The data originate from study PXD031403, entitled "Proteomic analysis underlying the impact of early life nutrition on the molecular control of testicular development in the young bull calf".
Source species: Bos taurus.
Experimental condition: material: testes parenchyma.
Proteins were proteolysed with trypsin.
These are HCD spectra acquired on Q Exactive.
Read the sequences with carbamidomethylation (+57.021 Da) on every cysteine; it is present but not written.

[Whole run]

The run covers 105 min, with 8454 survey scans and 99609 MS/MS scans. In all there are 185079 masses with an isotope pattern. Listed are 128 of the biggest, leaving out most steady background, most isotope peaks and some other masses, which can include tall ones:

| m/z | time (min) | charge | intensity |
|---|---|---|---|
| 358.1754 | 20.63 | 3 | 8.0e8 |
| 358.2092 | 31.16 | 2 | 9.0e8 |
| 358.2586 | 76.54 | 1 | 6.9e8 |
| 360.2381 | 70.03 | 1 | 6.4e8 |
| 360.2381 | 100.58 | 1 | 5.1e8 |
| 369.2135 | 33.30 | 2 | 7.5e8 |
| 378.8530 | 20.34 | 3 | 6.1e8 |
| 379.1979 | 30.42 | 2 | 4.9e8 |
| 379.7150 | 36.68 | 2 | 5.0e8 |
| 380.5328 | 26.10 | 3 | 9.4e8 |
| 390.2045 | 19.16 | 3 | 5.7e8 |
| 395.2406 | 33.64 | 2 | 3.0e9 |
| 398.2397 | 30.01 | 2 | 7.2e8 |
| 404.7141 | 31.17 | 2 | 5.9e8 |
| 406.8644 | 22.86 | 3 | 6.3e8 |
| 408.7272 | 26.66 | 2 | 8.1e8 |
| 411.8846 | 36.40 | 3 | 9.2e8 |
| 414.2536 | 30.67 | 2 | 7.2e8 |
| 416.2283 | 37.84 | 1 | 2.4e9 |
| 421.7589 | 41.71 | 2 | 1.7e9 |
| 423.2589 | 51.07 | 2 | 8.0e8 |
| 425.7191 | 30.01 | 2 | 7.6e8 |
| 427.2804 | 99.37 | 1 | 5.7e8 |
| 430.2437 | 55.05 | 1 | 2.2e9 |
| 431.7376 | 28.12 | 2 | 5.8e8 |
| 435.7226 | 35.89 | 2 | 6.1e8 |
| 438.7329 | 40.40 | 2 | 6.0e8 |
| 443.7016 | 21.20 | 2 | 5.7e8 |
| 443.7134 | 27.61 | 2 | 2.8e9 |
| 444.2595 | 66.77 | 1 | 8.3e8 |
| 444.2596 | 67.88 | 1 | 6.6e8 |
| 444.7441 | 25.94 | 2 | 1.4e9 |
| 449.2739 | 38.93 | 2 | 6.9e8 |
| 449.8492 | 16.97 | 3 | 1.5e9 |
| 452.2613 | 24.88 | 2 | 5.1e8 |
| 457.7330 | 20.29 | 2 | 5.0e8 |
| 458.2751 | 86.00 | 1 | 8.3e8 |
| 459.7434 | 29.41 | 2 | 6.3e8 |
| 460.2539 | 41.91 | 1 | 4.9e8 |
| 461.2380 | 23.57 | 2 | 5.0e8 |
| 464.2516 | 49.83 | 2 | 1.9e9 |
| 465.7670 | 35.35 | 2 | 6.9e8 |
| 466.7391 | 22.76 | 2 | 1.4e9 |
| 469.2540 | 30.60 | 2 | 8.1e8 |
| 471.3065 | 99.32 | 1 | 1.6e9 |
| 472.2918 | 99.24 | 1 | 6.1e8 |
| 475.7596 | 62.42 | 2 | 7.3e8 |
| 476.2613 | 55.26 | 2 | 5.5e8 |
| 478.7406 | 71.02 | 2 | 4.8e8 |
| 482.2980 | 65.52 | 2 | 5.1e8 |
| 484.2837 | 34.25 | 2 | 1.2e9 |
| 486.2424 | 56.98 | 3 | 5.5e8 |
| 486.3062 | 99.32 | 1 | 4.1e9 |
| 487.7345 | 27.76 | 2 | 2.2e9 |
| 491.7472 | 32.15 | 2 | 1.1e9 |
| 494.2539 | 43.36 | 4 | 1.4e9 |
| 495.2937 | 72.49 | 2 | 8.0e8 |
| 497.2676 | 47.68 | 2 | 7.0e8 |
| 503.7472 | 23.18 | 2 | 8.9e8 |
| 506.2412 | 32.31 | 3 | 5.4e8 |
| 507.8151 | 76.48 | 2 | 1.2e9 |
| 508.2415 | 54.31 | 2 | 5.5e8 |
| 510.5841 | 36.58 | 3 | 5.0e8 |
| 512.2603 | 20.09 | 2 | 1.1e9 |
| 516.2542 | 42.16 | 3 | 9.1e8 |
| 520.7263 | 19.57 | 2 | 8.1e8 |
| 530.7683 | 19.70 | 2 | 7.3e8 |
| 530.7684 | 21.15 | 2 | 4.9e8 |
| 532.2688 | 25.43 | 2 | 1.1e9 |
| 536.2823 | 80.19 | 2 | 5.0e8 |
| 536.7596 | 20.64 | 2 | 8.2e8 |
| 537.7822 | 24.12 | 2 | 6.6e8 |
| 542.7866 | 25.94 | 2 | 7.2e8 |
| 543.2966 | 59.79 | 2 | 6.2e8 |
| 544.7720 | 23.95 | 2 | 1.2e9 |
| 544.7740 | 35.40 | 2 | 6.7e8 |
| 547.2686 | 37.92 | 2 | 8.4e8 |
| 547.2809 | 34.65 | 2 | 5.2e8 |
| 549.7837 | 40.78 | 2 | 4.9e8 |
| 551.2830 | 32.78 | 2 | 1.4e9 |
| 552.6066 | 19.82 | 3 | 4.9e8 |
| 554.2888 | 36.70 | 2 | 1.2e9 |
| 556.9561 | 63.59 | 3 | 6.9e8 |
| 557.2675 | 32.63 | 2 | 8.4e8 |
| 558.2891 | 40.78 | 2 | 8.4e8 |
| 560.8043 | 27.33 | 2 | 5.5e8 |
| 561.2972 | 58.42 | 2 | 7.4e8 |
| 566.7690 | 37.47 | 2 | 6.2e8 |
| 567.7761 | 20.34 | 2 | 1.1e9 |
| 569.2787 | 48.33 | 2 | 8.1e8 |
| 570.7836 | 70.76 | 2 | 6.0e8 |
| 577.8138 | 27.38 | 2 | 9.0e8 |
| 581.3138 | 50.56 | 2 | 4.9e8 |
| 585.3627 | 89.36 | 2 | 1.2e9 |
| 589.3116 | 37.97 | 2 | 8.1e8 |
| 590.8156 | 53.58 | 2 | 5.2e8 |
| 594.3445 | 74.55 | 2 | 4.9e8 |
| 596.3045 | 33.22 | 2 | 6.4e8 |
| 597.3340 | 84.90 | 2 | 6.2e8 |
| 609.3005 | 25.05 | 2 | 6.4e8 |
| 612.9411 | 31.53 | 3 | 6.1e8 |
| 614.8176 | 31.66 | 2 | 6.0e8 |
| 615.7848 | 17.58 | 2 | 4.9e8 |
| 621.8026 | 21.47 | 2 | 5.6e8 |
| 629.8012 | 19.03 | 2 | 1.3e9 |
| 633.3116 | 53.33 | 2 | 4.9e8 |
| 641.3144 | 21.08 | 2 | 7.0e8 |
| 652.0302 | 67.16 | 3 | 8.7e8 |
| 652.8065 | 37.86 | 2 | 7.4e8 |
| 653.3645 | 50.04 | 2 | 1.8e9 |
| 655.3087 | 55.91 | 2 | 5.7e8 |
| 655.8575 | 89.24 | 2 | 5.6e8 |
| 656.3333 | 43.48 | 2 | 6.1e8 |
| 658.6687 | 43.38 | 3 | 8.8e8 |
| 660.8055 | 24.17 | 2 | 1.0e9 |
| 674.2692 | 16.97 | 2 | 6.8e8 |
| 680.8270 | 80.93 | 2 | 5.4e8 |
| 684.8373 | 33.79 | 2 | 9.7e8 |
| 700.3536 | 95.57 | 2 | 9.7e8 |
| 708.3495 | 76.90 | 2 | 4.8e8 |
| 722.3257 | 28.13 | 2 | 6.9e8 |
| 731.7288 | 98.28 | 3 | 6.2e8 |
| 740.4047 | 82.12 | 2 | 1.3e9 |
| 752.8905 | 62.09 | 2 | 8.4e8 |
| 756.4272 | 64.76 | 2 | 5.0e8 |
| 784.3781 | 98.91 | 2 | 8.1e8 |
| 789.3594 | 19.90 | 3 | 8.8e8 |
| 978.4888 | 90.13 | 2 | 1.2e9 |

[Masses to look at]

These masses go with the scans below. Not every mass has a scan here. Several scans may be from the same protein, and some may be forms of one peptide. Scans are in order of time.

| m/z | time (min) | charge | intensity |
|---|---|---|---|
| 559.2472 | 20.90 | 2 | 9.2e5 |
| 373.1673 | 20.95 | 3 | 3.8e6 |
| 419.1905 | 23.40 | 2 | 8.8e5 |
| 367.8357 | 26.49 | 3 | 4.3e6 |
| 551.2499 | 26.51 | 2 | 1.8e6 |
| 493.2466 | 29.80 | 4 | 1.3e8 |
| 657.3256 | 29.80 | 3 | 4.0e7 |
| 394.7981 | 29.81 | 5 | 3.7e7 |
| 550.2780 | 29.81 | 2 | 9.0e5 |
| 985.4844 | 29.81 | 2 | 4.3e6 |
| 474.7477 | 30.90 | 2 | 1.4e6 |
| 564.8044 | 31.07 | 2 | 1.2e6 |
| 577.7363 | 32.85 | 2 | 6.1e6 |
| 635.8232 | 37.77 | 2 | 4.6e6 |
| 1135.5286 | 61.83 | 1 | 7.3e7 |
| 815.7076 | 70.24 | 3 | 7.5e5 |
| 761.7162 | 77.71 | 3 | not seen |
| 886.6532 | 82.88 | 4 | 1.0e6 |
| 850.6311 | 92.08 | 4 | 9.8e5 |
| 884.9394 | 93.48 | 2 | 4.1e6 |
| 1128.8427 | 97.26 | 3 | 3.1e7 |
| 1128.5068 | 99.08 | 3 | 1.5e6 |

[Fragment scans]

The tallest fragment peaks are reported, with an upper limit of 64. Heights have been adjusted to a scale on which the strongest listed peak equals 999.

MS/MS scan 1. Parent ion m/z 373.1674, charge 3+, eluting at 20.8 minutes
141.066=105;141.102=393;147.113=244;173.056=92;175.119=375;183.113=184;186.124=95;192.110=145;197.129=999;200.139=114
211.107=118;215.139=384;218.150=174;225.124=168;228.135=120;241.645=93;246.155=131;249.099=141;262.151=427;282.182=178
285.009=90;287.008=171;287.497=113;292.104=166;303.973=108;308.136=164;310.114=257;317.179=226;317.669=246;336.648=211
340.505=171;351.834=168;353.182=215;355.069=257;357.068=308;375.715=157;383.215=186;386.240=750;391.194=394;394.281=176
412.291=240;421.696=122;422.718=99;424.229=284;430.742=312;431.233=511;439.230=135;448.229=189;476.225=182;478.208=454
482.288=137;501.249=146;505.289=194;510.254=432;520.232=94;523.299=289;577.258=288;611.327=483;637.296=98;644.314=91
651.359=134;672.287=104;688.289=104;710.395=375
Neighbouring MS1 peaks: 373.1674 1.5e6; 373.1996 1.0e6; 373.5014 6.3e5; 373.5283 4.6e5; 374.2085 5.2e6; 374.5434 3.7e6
Peak labels: 478.21 [y(4)], 175.12 [y(1)], 336.65 [y(6)^2+], 351.83 [prec-CH4SO^3+], 308.14 [y(5)^2+], 439.23 [b(6)-CH4SO], 421.70 [y(8)^2+], 141.07 [b(2)-CH4SO], 672.29 [y(6)]
Possible identities:
1. M(ox)GAGLGHGMDR (0.90)
Source protein: Heterogeneous nuclear ribonucleoprotein M (HNRNPM, A0A3Q1MJD5)

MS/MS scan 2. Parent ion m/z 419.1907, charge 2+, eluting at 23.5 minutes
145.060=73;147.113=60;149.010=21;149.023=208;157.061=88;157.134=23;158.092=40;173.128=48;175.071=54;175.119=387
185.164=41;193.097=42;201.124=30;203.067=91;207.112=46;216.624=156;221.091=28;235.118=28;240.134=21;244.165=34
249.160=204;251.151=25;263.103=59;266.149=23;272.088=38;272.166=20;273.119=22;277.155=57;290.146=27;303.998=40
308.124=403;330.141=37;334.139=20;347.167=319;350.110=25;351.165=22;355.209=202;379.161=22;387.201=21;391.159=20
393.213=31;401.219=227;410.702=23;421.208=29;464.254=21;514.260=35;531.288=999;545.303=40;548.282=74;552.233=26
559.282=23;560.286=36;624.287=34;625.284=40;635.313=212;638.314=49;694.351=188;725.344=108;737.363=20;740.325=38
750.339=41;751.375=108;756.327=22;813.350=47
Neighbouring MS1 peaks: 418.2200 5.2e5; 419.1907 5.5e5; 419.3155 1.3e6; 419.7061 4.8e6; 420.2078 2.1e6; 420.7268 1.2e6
Peak labels: 175.12 [y(1)], 401.22 [y(3)], 635.31 [y(5)], 203.07 [b(2)], 548.28 [y(4)], 175.07 [a(2)], 750.34 [y(6)], 158.09 [y(1)-NH3], 272.09 [b(3)-H2O]
Possible identities:
1. SDSFPER (0.98)
Source protein: Negative elongation factor E (NELFE, Q0V898)

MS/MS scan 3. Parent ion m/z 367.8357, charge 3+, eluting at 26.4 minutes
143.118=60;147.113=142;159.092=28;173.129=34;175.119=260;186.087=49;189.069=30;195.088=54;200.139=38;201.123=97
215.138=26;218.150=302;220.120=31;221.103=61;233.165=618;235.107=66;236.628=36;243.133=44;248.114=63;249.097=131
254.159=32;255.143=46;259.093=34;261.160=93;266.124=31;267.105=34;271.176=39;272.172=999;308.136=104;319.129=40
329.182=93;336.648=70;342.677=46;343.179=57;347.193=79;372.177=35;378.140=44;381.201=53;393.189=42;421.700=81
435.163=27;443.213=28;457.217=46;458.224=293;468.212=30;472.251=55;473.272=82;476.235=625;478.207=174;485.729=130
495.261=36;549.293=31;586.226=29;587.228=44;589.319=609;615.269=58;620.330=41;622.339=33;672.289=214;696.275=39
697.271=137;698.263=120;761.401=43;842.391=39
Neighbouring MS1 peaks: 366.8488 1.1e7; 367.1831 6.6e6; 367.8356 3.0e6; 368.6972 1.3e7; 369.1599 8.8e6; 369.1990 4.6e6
Relative to scan 1, the neutral mass is about 16.00 Da lighter. Shared peaks include scan 1's y(1), y(4), y(5)^2+, y(6), y(6)^2+ and y(8)^2+.
Peak labels: 175.12 [y(1)], 672.29 [y(6)], 478.21 [y(4)], 485.73 [y(10)^2+], 308.14 [y(5)^2+], 421.70 [y(8)^2+], 336.65 [y(6)^2+], 615.27 [y(5)], 457.22 [y(9)^2+], 393.19 [y(7)^2+], 842.39 [y(8)], 189.07 [b(2)]
Possible identities:
1. MGAGLGHGMDR (0.99)
Source protein: Heterogeneous nuclear ribonucleoprotein M (HNRNPM, A0A3Q1MJD5)

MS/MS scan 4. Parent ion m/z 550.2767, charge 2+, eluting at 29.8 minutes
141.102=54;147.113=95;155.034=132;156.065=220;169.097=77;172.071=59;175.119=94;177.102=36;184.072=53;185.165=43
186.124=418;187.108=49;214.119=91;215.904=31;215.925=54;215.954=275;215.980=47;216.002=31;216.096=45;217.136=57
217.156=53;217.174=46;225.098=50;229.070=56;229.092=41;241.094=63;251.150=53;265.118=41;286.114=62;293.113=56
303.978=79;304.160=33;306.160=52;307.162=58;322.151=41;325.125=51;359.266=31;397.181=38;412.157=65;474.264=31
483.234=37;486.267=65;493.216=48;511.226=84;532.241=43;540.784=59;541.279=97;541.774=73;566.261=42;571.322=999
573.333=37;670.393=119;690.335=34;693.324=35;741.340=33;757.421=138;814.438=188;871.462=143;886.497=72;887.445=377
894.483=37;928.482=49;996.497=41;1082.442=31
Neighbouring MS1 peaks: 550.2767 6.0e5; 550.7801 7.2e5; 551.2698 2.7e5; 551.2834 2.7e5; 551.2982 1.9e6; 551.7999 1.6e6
Peak labels: 571.32 [y(5)], 814.44 [y(8)], 871.46 [y(9)], 757.42 [y(7)], 670.39 [y(6)], 541.28 [prec-H2O^2+], 175.12 [y(1)], 511.23 [b(8)-H2O], 412.16 [b(7)-H2O], 286.11 [b(5)], 172.07 [b(3)], 325.13 [b(6)-H2O], 928.48 [y(10)], 229.09 [b(4)], 304.16 [y(2)], 474.26 [y(4)]
Possible identities:
1. GGGGGGSVPGIER (0.99)
Source protein: Heterogeneous nuclear ribonucleoprotein M (HNRNPM, A0A3Q1MJD5)

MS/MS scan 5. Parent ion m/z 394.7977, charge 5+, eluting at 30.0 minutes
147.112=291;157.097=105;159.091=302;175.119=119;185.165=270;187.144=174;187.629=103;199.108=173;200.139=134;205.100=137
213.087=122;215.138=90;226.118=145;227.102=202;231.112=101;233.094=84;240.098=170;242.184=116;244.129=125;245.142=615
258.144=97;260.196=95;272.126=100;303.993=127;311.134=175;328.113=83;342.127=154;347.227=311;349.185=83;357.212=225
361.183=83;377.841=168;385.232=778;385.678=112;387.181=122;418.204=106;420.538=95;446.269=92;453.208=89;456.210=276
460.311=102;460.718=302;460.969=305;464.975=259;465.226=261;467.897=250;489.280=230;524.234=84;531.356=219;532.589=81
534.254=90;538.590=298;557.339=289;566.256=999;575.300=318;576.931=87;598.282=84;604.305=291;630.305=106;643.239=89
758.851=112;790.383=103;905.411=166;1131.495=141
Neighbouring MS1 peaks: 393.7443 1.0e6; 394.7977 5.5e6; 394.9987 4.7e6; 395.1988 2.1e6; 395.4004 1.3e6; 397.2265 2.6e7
Peak labels: 566.26 [y(9)^2+], 245.14 [y(4)^2+], 159.09 [Imm-W], 538.59 [y(14)^3+], 604.31 [y(5)], 147.11 [y(1)], 456.21 [int(KDPD)], 467.90 [y(12)^3+], 489.28 [y(4)], 357.21 [b(3)], 227.10 [int(PE)], 199.11 [int(PE-CO)], 377.84 [y(9)^3+], 905.41 [y(7)], 342.13 [int(PED)], 1131.50 [y(9)], 200.14 [y(2)-H2O], 244.13 [int(KD)], 387.18 [y(6)-NH3^2+], 213.09 [int(DP)], 242.18 [b(2)], 758.85 [y(13)^2+], 630.31 [y(10)^2+], 790.38 [y(6)], 187.63 [y(3)^2+], 420.54 [y(10)^3+], 453.21 [y(7)^2+], 643.24 [int(PEDWD)], 576.93 [y(15)^3+], 328.11 [int(DPD)]
Possible identities:
1. IKDPDAAKPEDWDDRAK (0.99)
Source protein: Calreticulin (CALR, P52193)

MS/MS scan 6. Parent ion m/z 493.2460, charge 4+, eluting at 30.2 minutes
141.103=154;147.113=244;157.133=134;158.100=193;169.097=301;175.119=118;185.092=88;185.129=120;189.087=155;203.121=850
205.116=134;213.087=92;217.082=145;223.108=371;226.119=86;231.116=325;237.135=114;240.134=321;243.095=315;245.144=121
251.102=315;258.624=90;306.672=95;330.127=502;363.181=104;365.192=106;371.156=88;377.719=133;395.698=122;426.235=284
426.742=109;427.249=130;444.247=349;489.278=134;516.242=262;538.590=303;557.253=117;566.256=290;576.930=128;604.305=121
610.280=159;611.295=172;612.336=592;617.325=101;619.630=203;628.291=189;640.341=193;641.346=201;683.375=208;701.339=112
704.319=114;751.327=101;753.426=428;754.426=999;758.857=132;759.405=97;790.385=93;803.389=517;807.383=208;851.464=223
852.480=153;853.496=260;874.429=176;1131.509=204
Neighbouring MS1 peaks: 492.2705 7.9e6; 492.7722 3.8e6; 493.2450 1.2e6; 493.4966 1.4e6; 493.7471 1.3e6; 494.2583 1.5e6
The same neutral mass as scan 5, at another charge and at about the same time. Recurring here: scan 5's y(4)^2+, y(5), y(6), y(9), y(9)^2+, y(13)^2+, y(14)^3+ and y(15)^3+.
Peak labels: 538.59 [y(14)^3+], 566.26 [y(9)^2+], 147.11 [y(1)], 807.38 [y(14)^2+], 1131.51 [y(9)], 619.63 [y(16)^3+], 489.28 [y(4)], 758.86 [y(13)^2+], 576.93 [y(15)^3+], 395.70 [y(6)^2+], 245.14 [y(4)^2+], 604.31 [y(5)], 557.25 [y(9)-H2O^2+], 701.34 [y(12)^2+], 790.39 [y(6)]
Possible identities:
1. IKDPDAAKPEDWDDRAK (0.99)
Source protein: Calreticulin (CALR, P52193)

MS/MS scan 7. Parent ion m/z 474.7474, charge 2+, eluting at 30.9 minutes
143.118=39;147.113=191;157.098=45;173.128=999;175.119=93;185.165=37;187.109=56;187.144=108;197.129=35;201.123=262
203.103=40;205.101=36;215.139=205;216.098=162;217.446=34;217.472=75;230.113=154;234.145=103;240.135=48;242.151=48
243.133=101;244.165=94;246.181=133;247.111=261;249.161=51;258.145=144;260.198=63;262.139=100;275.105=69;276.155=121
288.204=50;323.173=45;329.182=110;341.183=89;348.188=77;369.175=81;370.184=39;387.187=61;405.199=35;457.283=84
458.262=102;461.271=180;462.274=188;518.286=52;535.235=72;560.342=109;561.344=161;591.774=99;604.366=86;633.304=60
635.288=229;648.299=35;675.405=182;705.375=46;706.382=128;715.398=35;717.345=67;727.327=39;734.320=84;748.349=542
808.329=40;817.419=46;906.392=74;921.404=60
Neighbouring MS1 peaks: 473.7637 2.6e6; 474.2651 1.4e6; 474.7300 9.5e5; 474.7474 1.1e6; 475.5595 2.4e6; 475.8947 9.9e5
Peak labels: 173.13 [a(2)], 201.12 [b(2)], 635.29 [y(5)], 147.11 [y(1)], 258.15 [y(2)-H2O], 276.16 [y(2)], 387.19 [y(3)-H2O], 405.20 [y(3)]
Possible identities:
1. SLITEEEK (0.99)
Source protein: non-specific serine/threonine protein kinase (NEK1, A0AAA9TSB6)

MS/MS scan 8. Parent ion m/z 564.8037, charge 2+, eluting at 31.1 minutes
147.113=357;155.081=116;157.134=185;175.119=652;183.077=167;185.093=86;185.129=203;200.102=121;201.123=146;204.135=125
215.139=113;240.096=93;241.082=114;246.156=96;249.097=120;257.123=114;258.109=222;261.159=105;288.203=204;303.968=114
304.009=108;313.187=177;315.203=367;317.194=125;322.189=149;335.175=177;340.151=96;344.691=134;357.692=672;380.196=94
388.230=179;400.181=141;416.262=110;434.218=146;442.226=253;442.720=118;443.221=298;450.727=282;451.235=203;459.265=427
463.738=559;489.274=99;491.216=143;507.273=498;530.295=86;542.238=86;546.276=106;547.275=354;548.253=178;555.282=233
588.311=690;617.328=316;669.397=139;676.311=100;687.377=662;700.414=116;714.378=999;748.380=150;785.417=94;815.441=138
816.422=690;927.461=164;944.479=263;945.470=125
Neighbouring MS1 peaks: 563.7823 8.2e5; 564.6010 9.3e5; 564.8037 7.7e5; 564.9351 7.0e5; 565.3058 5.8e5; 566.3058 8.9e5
Peak labels: 588.31 [y(6)], 816.42 [y(8)], 687.38 [y(7)], 175.12 [y(1)], 463.74 [y(9)-H2O^2+], 459.27 [y(5)], 944.48 [y(9)], 442.23 [b(4)], 185.13 [b(2)], 157.13 [a(2)], 388.23 [y(4)], 313.19 [b(3)], 927.46 [y(9)-NH3], 317.19 [y(3)], 246.16 [y(2)]
Possible identities:
1. LAQEVEAAAAR (0.99)
Source protein: Alanine--tRNA ligase (AARS2, A0AAA9SW81)

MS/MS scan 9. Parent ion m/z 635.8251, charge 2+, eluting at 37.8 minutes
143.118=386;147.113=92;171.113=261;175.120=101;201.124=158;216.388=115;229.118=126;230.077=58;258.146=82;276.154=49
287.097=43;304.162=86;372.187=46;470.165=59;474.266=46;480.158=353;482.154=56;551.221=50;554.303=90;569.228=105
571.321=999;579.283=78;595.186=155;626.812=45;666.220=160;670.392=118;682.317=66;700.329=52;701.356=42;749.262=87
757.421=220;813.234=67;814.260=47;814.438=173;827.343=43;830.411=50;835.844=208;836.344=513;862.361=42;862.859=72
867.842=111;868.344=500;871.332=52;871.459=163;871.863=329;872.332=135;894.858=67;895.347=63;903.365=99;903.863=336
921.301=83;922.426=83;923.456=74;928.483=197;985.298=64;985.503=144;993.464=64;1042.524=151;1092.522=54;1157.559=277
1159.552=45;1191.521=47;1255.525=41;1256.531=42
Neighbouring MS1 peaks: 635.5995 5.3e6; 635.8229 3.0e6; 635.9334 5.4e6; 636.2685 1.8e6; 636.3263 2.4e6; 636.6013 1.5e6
Peak labels: 571.32 [y(5)], 1157.56 [y(13)], 757.42 [y(7)], 928.48 [y(10)], 814.44 [y(8)], 871.46 [y(9)], 201.12 [a(2)], 1042.52 [y(12)], 985.50 [y(11)], 229.12 [b(2)], 670.39 [y(6)], 175.12 [y(1)], 554.30 [y(5)-NH3], 304.16 [y(2)], 258.15 [a(3)], 579.28 [y(13)^2+], 682.32 [b(9)-H2O], 230.08 [int(N(deam)GG)], 700.33 [b(9)], 474.27 [y(4)], 626.81 [prec-H2O^2+], 287.10 [int(N(deam)GGG)]
Possible identities:
1. IN(deam)GGGGGSVPGIER (0.99)
Source protein: a variant or close relative of Heterogeneous nuclear ribonucleoprotein M (HNRNPM, A0A3Q1MJD5)

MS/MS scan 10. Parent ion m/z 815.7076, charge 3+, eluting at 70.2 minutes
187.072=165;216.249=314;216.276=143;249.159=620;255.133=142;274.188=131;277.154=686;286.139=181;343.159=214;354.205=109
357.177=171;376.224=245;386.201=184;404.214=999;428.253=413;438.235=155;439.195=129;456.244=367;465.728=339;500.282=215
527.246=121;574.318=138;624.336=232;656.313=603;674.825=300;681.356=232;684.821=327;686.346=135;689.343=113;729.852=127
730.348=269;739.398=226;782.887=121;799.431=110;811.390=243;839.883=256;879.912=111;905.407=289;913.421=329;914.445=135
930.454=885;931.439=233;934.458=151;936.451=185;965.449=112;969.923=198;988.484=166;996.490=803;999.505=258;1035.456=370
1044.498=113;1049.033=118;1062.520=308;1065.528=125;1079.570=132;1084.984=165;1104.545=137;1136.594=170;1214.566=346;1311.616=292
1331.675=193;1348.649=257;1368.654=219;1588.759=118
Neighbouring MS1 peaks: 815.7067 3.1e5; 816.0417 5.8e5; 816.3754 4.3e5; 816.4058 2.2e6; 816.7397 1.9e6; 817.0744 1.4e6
Peak labels: 277.15 [b(2)], 249.16 [a(2)], 1035.46 [y(18)^2+], 674.83 [y(12)^2+], 905.41 [y(16)^2+], 730.35 [y(13)-NH3^2+], 1348.65 [y(12)], 839.88 [y(15)^2+], 376.22 [b(3)], 500.28 [y(4)], 969.92 [y(17)^2+], 386.20 [y(3)-NH3], 1084.98 [y(19)^2+], 686.35 [y(6)], 274.19 [y(2)], 729.85 [y(13)-H2O^2+], 1065.53 [y(9)], 799.43 [y(7)]
Possible identities:
1. LYVMEMSDQPGEHELGEPEVR (0.99)
Source protein: Probable carboxypeptidase X1 (CPXM1, F6RWZ0)

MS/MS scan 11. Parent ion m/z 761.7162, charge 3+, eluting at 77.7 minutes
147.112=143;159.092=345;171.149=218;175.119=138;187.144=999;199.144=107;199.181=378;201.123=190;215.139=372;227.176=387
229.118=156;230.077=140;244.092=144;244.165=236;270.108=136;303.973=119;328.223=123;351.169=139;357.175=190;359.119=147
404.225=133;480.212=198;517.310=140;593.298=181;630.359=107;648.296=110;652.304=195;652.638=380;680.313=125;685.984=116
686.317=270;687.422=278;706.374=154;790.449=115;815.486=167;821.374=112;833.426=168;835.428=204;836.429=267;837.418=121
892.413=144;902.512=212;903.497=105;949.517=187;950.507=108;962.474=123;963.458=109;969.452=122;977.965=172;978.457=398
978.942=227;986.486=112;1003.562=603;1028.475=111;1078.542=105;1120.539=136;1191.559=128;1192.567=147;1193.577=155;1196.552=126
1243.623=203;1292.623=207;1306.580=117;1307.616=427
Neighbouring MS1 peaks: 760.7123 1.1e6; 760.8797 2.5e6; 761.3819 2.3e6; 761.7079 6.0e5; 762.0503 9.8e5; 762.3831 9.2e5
Peak labels: 227.18 [b(2)], 652.64 [y(18)^3+ 13C], 199.18 [a(2)], 686.32 [y(19)^3+ 13C], 1292.62 [y(12)], 652.30 [y(18)^3+], 833.43 [y(7)], 175.12 [y(1)], 1120.54 [y(10)], 962.47 [y(8)], 328.22 [b(3)], 685.98 [y(19)^3+], 1028.48 [y(19)^2+]
Possible identities:
1. LLTPGDYMVTASAEGYHTVTR at M+1 (0.90)
Source protein: Probable carboxypeptidase X1 (CPXM1, F6RWZ0)

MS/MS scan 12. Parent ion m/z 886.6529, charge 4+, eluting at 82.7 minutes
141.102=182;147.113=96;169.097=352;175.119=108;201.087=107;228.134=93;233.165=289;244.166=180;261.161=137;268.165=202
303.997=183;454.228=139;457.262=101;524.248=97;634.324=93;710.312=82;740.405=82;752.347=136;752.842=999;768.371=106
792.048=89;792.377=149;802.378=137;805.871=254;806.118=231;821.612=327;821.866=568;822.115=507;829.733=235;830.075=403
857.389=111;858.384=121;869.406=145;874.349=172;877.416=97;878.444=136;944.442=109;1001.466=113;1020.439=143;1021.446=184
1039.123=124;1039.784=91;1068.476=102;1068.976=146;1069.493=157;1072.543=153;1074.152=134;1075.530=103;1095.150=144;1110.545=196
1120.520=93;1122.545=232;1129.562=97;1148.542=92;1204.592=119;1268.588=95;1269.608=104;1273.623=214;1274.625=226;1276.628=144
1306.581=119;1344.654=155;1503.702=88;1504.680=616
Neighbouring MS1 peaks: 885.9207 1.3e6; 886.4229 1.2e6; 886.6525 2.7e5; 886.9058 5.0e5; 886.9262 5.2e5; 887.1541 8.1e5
Peak labels: 821.87 [y(30)^4+ 13C], 822.12 [y(30)^4+ 13C2], 821.61 [y(30)^4+], 233.17 [a(2)], 1072.54 [y(10)], 1095.15 [y(30)^3+], 1276.63 [y(12)], 261.16 [b(2)], 1039.12 [y(28)^3+], 858.38 [y(31)^4+], 1129.56 [y(11)], 147.11 [y(1)]
Possible identities:
1. LFPAGLDQTDM(ox)HGDSEYNIM(ox)FGPDICGPGTKK (0.60)
Source protein: Calreticulin (CALR, P52193), if the peptide is right
Another precursor seems to contribute: APVPTGEVYFADSFDR, charge 2, m/z 885.92; its peaks: 169.10 [b(2)], 175.12 [y(1)], 268.17 [b(3)], 524.25 [y(4)], 710.31 [y(6)], 1020.44 [y(8)]

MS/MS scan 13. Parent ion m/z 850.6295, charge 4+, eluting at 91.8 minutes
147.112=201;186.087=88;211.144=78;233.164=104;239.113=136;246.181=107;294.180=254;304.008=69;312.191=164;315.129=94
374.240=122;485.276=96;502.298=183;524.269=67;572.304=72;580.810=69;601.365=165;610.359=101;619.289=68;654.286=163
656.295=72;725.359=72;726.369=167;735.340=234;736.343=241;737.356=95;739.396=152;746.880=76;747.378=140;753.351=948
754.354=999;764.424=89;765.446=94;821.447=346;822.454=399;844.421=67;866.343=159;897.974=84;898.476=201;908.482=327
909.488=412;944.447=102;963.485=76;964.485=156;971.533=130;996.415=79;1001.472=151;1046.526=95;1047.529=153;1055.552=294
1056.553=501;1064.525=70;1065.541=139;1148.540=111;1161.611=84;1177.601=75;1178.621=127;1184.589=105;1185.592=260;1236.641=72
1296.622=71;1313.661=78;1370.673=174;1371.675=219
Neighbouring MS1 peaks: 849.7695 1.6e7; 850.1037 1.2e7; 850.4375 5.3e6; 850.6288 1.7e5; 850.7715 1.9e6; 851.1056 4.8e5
Peak labels: 753.35 [y(14)-NH3^2+], 147.11 [y(1)], 1001.47 [y(10)], 1148.54 [y(11)], 233.16 [a(2)], 944.45 [y(9)], 996.42 [b(18)^2+], 619.29 [y(6)]
Possible identities:
1. LFPAGLDQTDMHGDSEYNIM(ox)FGPDICGPGTK (0.50)
2. LFPAGLDQTDM(ox)HGDSEYNIMFGPDICGPGTK (0.10)
The fragments leave the site open.
Source protein: Calreticulin (CALR, P52193), if the peptide is right

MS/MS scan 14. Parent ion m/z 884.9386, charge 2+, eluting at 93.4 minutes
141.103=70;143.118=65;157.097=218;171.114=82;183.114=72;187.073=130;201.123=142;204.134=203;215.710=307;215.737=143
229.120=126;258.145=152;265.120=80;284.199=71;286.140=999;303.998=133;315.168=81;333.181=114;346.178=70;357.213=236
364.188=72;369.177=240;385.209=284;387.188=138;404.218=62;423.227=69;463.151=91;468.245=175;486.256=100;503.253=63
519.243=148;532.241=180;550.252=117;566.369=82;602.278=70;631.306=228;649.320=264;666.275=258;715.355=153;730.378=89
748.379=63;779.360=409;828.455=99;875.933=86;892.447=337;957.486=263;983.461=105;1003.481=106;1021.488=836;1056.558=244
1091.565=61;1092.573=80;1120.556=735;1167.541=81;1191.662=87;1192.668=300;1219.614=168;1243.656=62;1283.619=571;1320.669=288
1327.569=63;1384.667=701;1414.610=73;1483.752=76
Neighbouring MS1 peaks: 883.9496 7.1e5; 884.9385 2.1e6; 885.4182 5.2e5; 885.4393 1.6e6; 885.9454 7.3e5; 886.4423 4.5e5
Peak labels: 286.14 [b(3)], 1021.49 [y(9)], 1120.56 [y(10)], 1384.67 [y(12)], 1283.62 [y(11)], 779.36 [y(7)], 892.45 [y(8)], 1320.67 [y(12)-CH4SO], 385.21 [b(4)], 649.32 [b(6)], 957.49 [y(9)-CH4SO], 666.28 [y(6)], 1056.56 [y(10)-CH4SO], 357.21 [a(4)], 631.31 [b(6)-H2O], 157.10 [b(2)], 204.13 [y(2)], 468.25 [b(5)-H2O], 1219.61 [y(11)-CH4SO], 258.15 [a(3)], 519.24 [y(5)], 201.12 [int(VT)], 387.19 [y(4)-NH3], 187.07 [int(GE)], 229.12 [int(EV)], 1003.48 [y(9)-H2O], 486.26 [b(5)], 463.15 [int(M(ox)DAE)], 730.38 [b(7)-H2O], 875.93 [prec-H2O^2+], 315.17 [y(3)-H2O], 265.12 [int(TY)], 364.19 [int(VTY)], 183.11 [int(VT-H2O)], 602.28 [y(6)-CH4SO], 346.18 [int(VTY-H2O)], 503.25 [int(ELLM(ox))], 404.22 [y(4)]
Possible identities:
1. VGEVTYVELLM(ox)DAEGK (0.99)
Source protein: Heterogeneous nuclear ribonucleoprotein M (HNRNPM, A0A3Q1MJD5)

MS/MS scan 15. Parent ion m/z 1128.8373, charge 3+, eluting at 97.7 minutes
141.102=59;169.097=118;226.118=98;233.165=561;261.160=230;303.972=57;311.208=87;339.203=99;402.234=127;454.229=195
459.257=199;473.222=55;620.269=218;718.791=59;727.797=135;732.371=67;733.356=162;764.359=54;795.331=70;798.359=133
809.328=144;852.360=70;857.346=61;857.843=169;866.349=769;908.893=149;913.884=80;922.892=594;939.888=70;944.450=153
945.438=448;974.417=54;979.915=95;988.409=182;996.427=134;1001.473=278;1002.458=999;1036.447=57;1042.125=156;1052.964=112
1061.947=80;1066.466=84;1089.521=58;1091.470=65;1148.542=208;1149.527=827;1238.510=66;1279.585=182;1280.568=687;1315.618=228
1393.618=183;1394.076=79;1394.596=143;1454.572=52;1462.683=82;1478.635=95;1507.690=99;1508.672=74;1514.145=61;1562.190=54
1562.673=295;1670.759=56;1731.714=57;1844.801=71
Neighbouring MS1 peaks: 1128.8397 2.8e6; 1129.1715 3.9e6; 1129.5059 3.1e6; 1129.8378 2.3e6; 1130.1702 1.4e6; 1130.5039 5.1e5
Peak labels: none made
Possible identities: no confident match

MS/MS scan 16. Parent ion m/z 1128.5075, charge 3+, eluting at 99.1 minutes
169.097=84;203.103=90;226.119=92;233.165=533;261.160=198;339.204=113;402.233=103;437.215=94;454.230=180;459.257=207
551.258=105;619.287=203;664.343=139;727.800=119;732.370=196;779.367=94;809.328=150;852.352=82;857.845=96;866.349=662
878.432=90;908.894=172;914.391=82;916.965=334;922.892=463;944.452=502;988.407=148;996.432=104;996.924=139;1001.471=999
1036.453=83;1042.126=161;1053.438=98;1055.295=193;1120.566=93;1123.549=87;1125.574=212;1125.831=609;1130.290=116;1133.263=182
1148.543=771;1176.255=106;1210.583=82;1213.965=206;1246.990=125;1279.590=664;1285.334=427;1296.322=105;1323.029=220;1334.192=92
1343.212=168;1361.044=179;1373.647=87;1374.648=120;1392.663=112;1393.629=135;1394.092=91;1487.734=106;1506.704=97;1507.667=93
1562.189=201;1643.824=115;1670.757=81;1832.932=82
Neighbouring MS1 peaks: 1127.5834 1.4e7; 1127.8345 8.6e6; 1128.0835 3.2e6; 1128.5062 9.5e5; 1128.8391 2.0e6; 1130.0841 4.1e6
Peak labels: 1001.47 [y(10)], 1148.54 [y(11)], 1279.59 [y(12)], 233.17 [a(2)], 944.45 [y(9)], 459.26 [y(5)], 619.29 [y(6)], 1562.19 [y(29)^2+], 261.16 [b(2)], 732.37 [y(7)], 454.23 [int(PAGLD)], 1374.65 [y(13)-H2O], 339.20 [int(PAGL)], 1392.66 [y(13)], 996.43 [b(18)^2+], 402.23 [y(4)], 1506.70 [y(14)], 226.12 [int(PAG)]
Possible identities:
1. LFPAGLDQTDMHGDSEYNIMFGPDICGPGTK (0.90)
Source protein: Calreticulin (CALR, P52193)

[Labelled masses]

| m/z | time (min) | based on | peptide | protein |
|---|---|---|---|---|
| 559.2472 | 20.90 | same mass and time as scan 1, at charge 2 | M(ox)GAGLGHGMDR | HNRNPM |
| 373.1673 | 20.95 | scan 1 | M(ox)GAGLGHGMDR | HNRNPM |
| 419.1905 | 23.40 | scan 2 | SDSFPER | NELFE |
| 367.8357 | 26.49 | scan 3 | MGAGLGHGMDR | HNRNPM |
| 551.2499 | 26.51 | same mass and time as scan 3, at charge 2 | MGAGLGHGMDR | HNRNPM |
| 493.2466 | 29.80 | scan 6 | IKDPDAAKPEDWDDRAK | CALR |
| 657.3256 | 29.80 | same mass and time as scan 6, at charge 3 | IKDPDAAKPEDWDDRAK | CALR |
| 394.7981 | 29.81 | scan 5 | IKDPDAAKPEDWDDRAK | CALR |
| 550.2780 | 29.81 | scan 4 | GGGGGGSVPGIER | HNRNPM |
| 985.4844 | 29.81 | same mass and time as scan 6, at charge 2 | IKDPDAAKPEDWDDRAK | CALR |
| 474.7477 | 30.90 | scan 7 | SLITEEEK | NEK1 |
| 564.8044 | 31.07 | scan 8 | LAQEVEAAAAR | AARS2 |
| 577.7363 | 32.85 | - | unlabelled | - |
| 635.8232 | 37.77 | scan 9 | IN(deam)GGGGGSVPGIER | a variant or close relative of HNRNPM |
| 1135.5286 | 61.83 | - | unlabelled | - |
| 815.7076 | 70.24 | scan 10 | LYVMEMSDQPGEHELGEPEVR | CPXM1 |
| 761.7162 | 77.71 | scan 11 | LLTPGDYMVTASAEGYHTVTR at M+1 | CPXM1 |
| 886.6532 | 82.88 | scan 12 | LFPAGLDQTDM(ox)HGDSEYNIM(ox)FGPDICGPGTKK (uncertain) | CALR, if the peptide is right |
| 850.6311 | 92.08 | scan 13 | LFPAGLDQTDMHGDSEYNIM(ox)FGPDICGPGTK (only a guess) | CALR, if the peptide is right |
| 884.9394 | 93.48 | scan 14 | VGEVTYVELLM(ox)DAEGK | HNRNPM |
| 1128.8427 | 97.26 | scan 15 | unlabelled | - |
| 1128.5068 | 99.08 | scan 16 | LFPAGLDQTDMHGDSEYNIMFGPDICGPGTK | CALR |

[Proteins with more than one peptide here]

- Scans 1, 3, 4, 9 and 14: 4 peptides of Heterogeneous nuclear ribonucleoprotein M (HNRNPM, A0A3Q1MJD5) or of its close relatives.
- Scans 5, 6 and 16: 2 peptides of Calreticulin (CALR, P52193). These scans cover residues 112-142 and 208-224 of its 417 residues. Scans 12 and 13 may belong here too.
- Scans 10 and 11: 2 peptides of Probable carboxypeptidase X1 (CPXM1, F6RWZ0). These scans cover residues 419-439 and 748-768 of its 819 residues.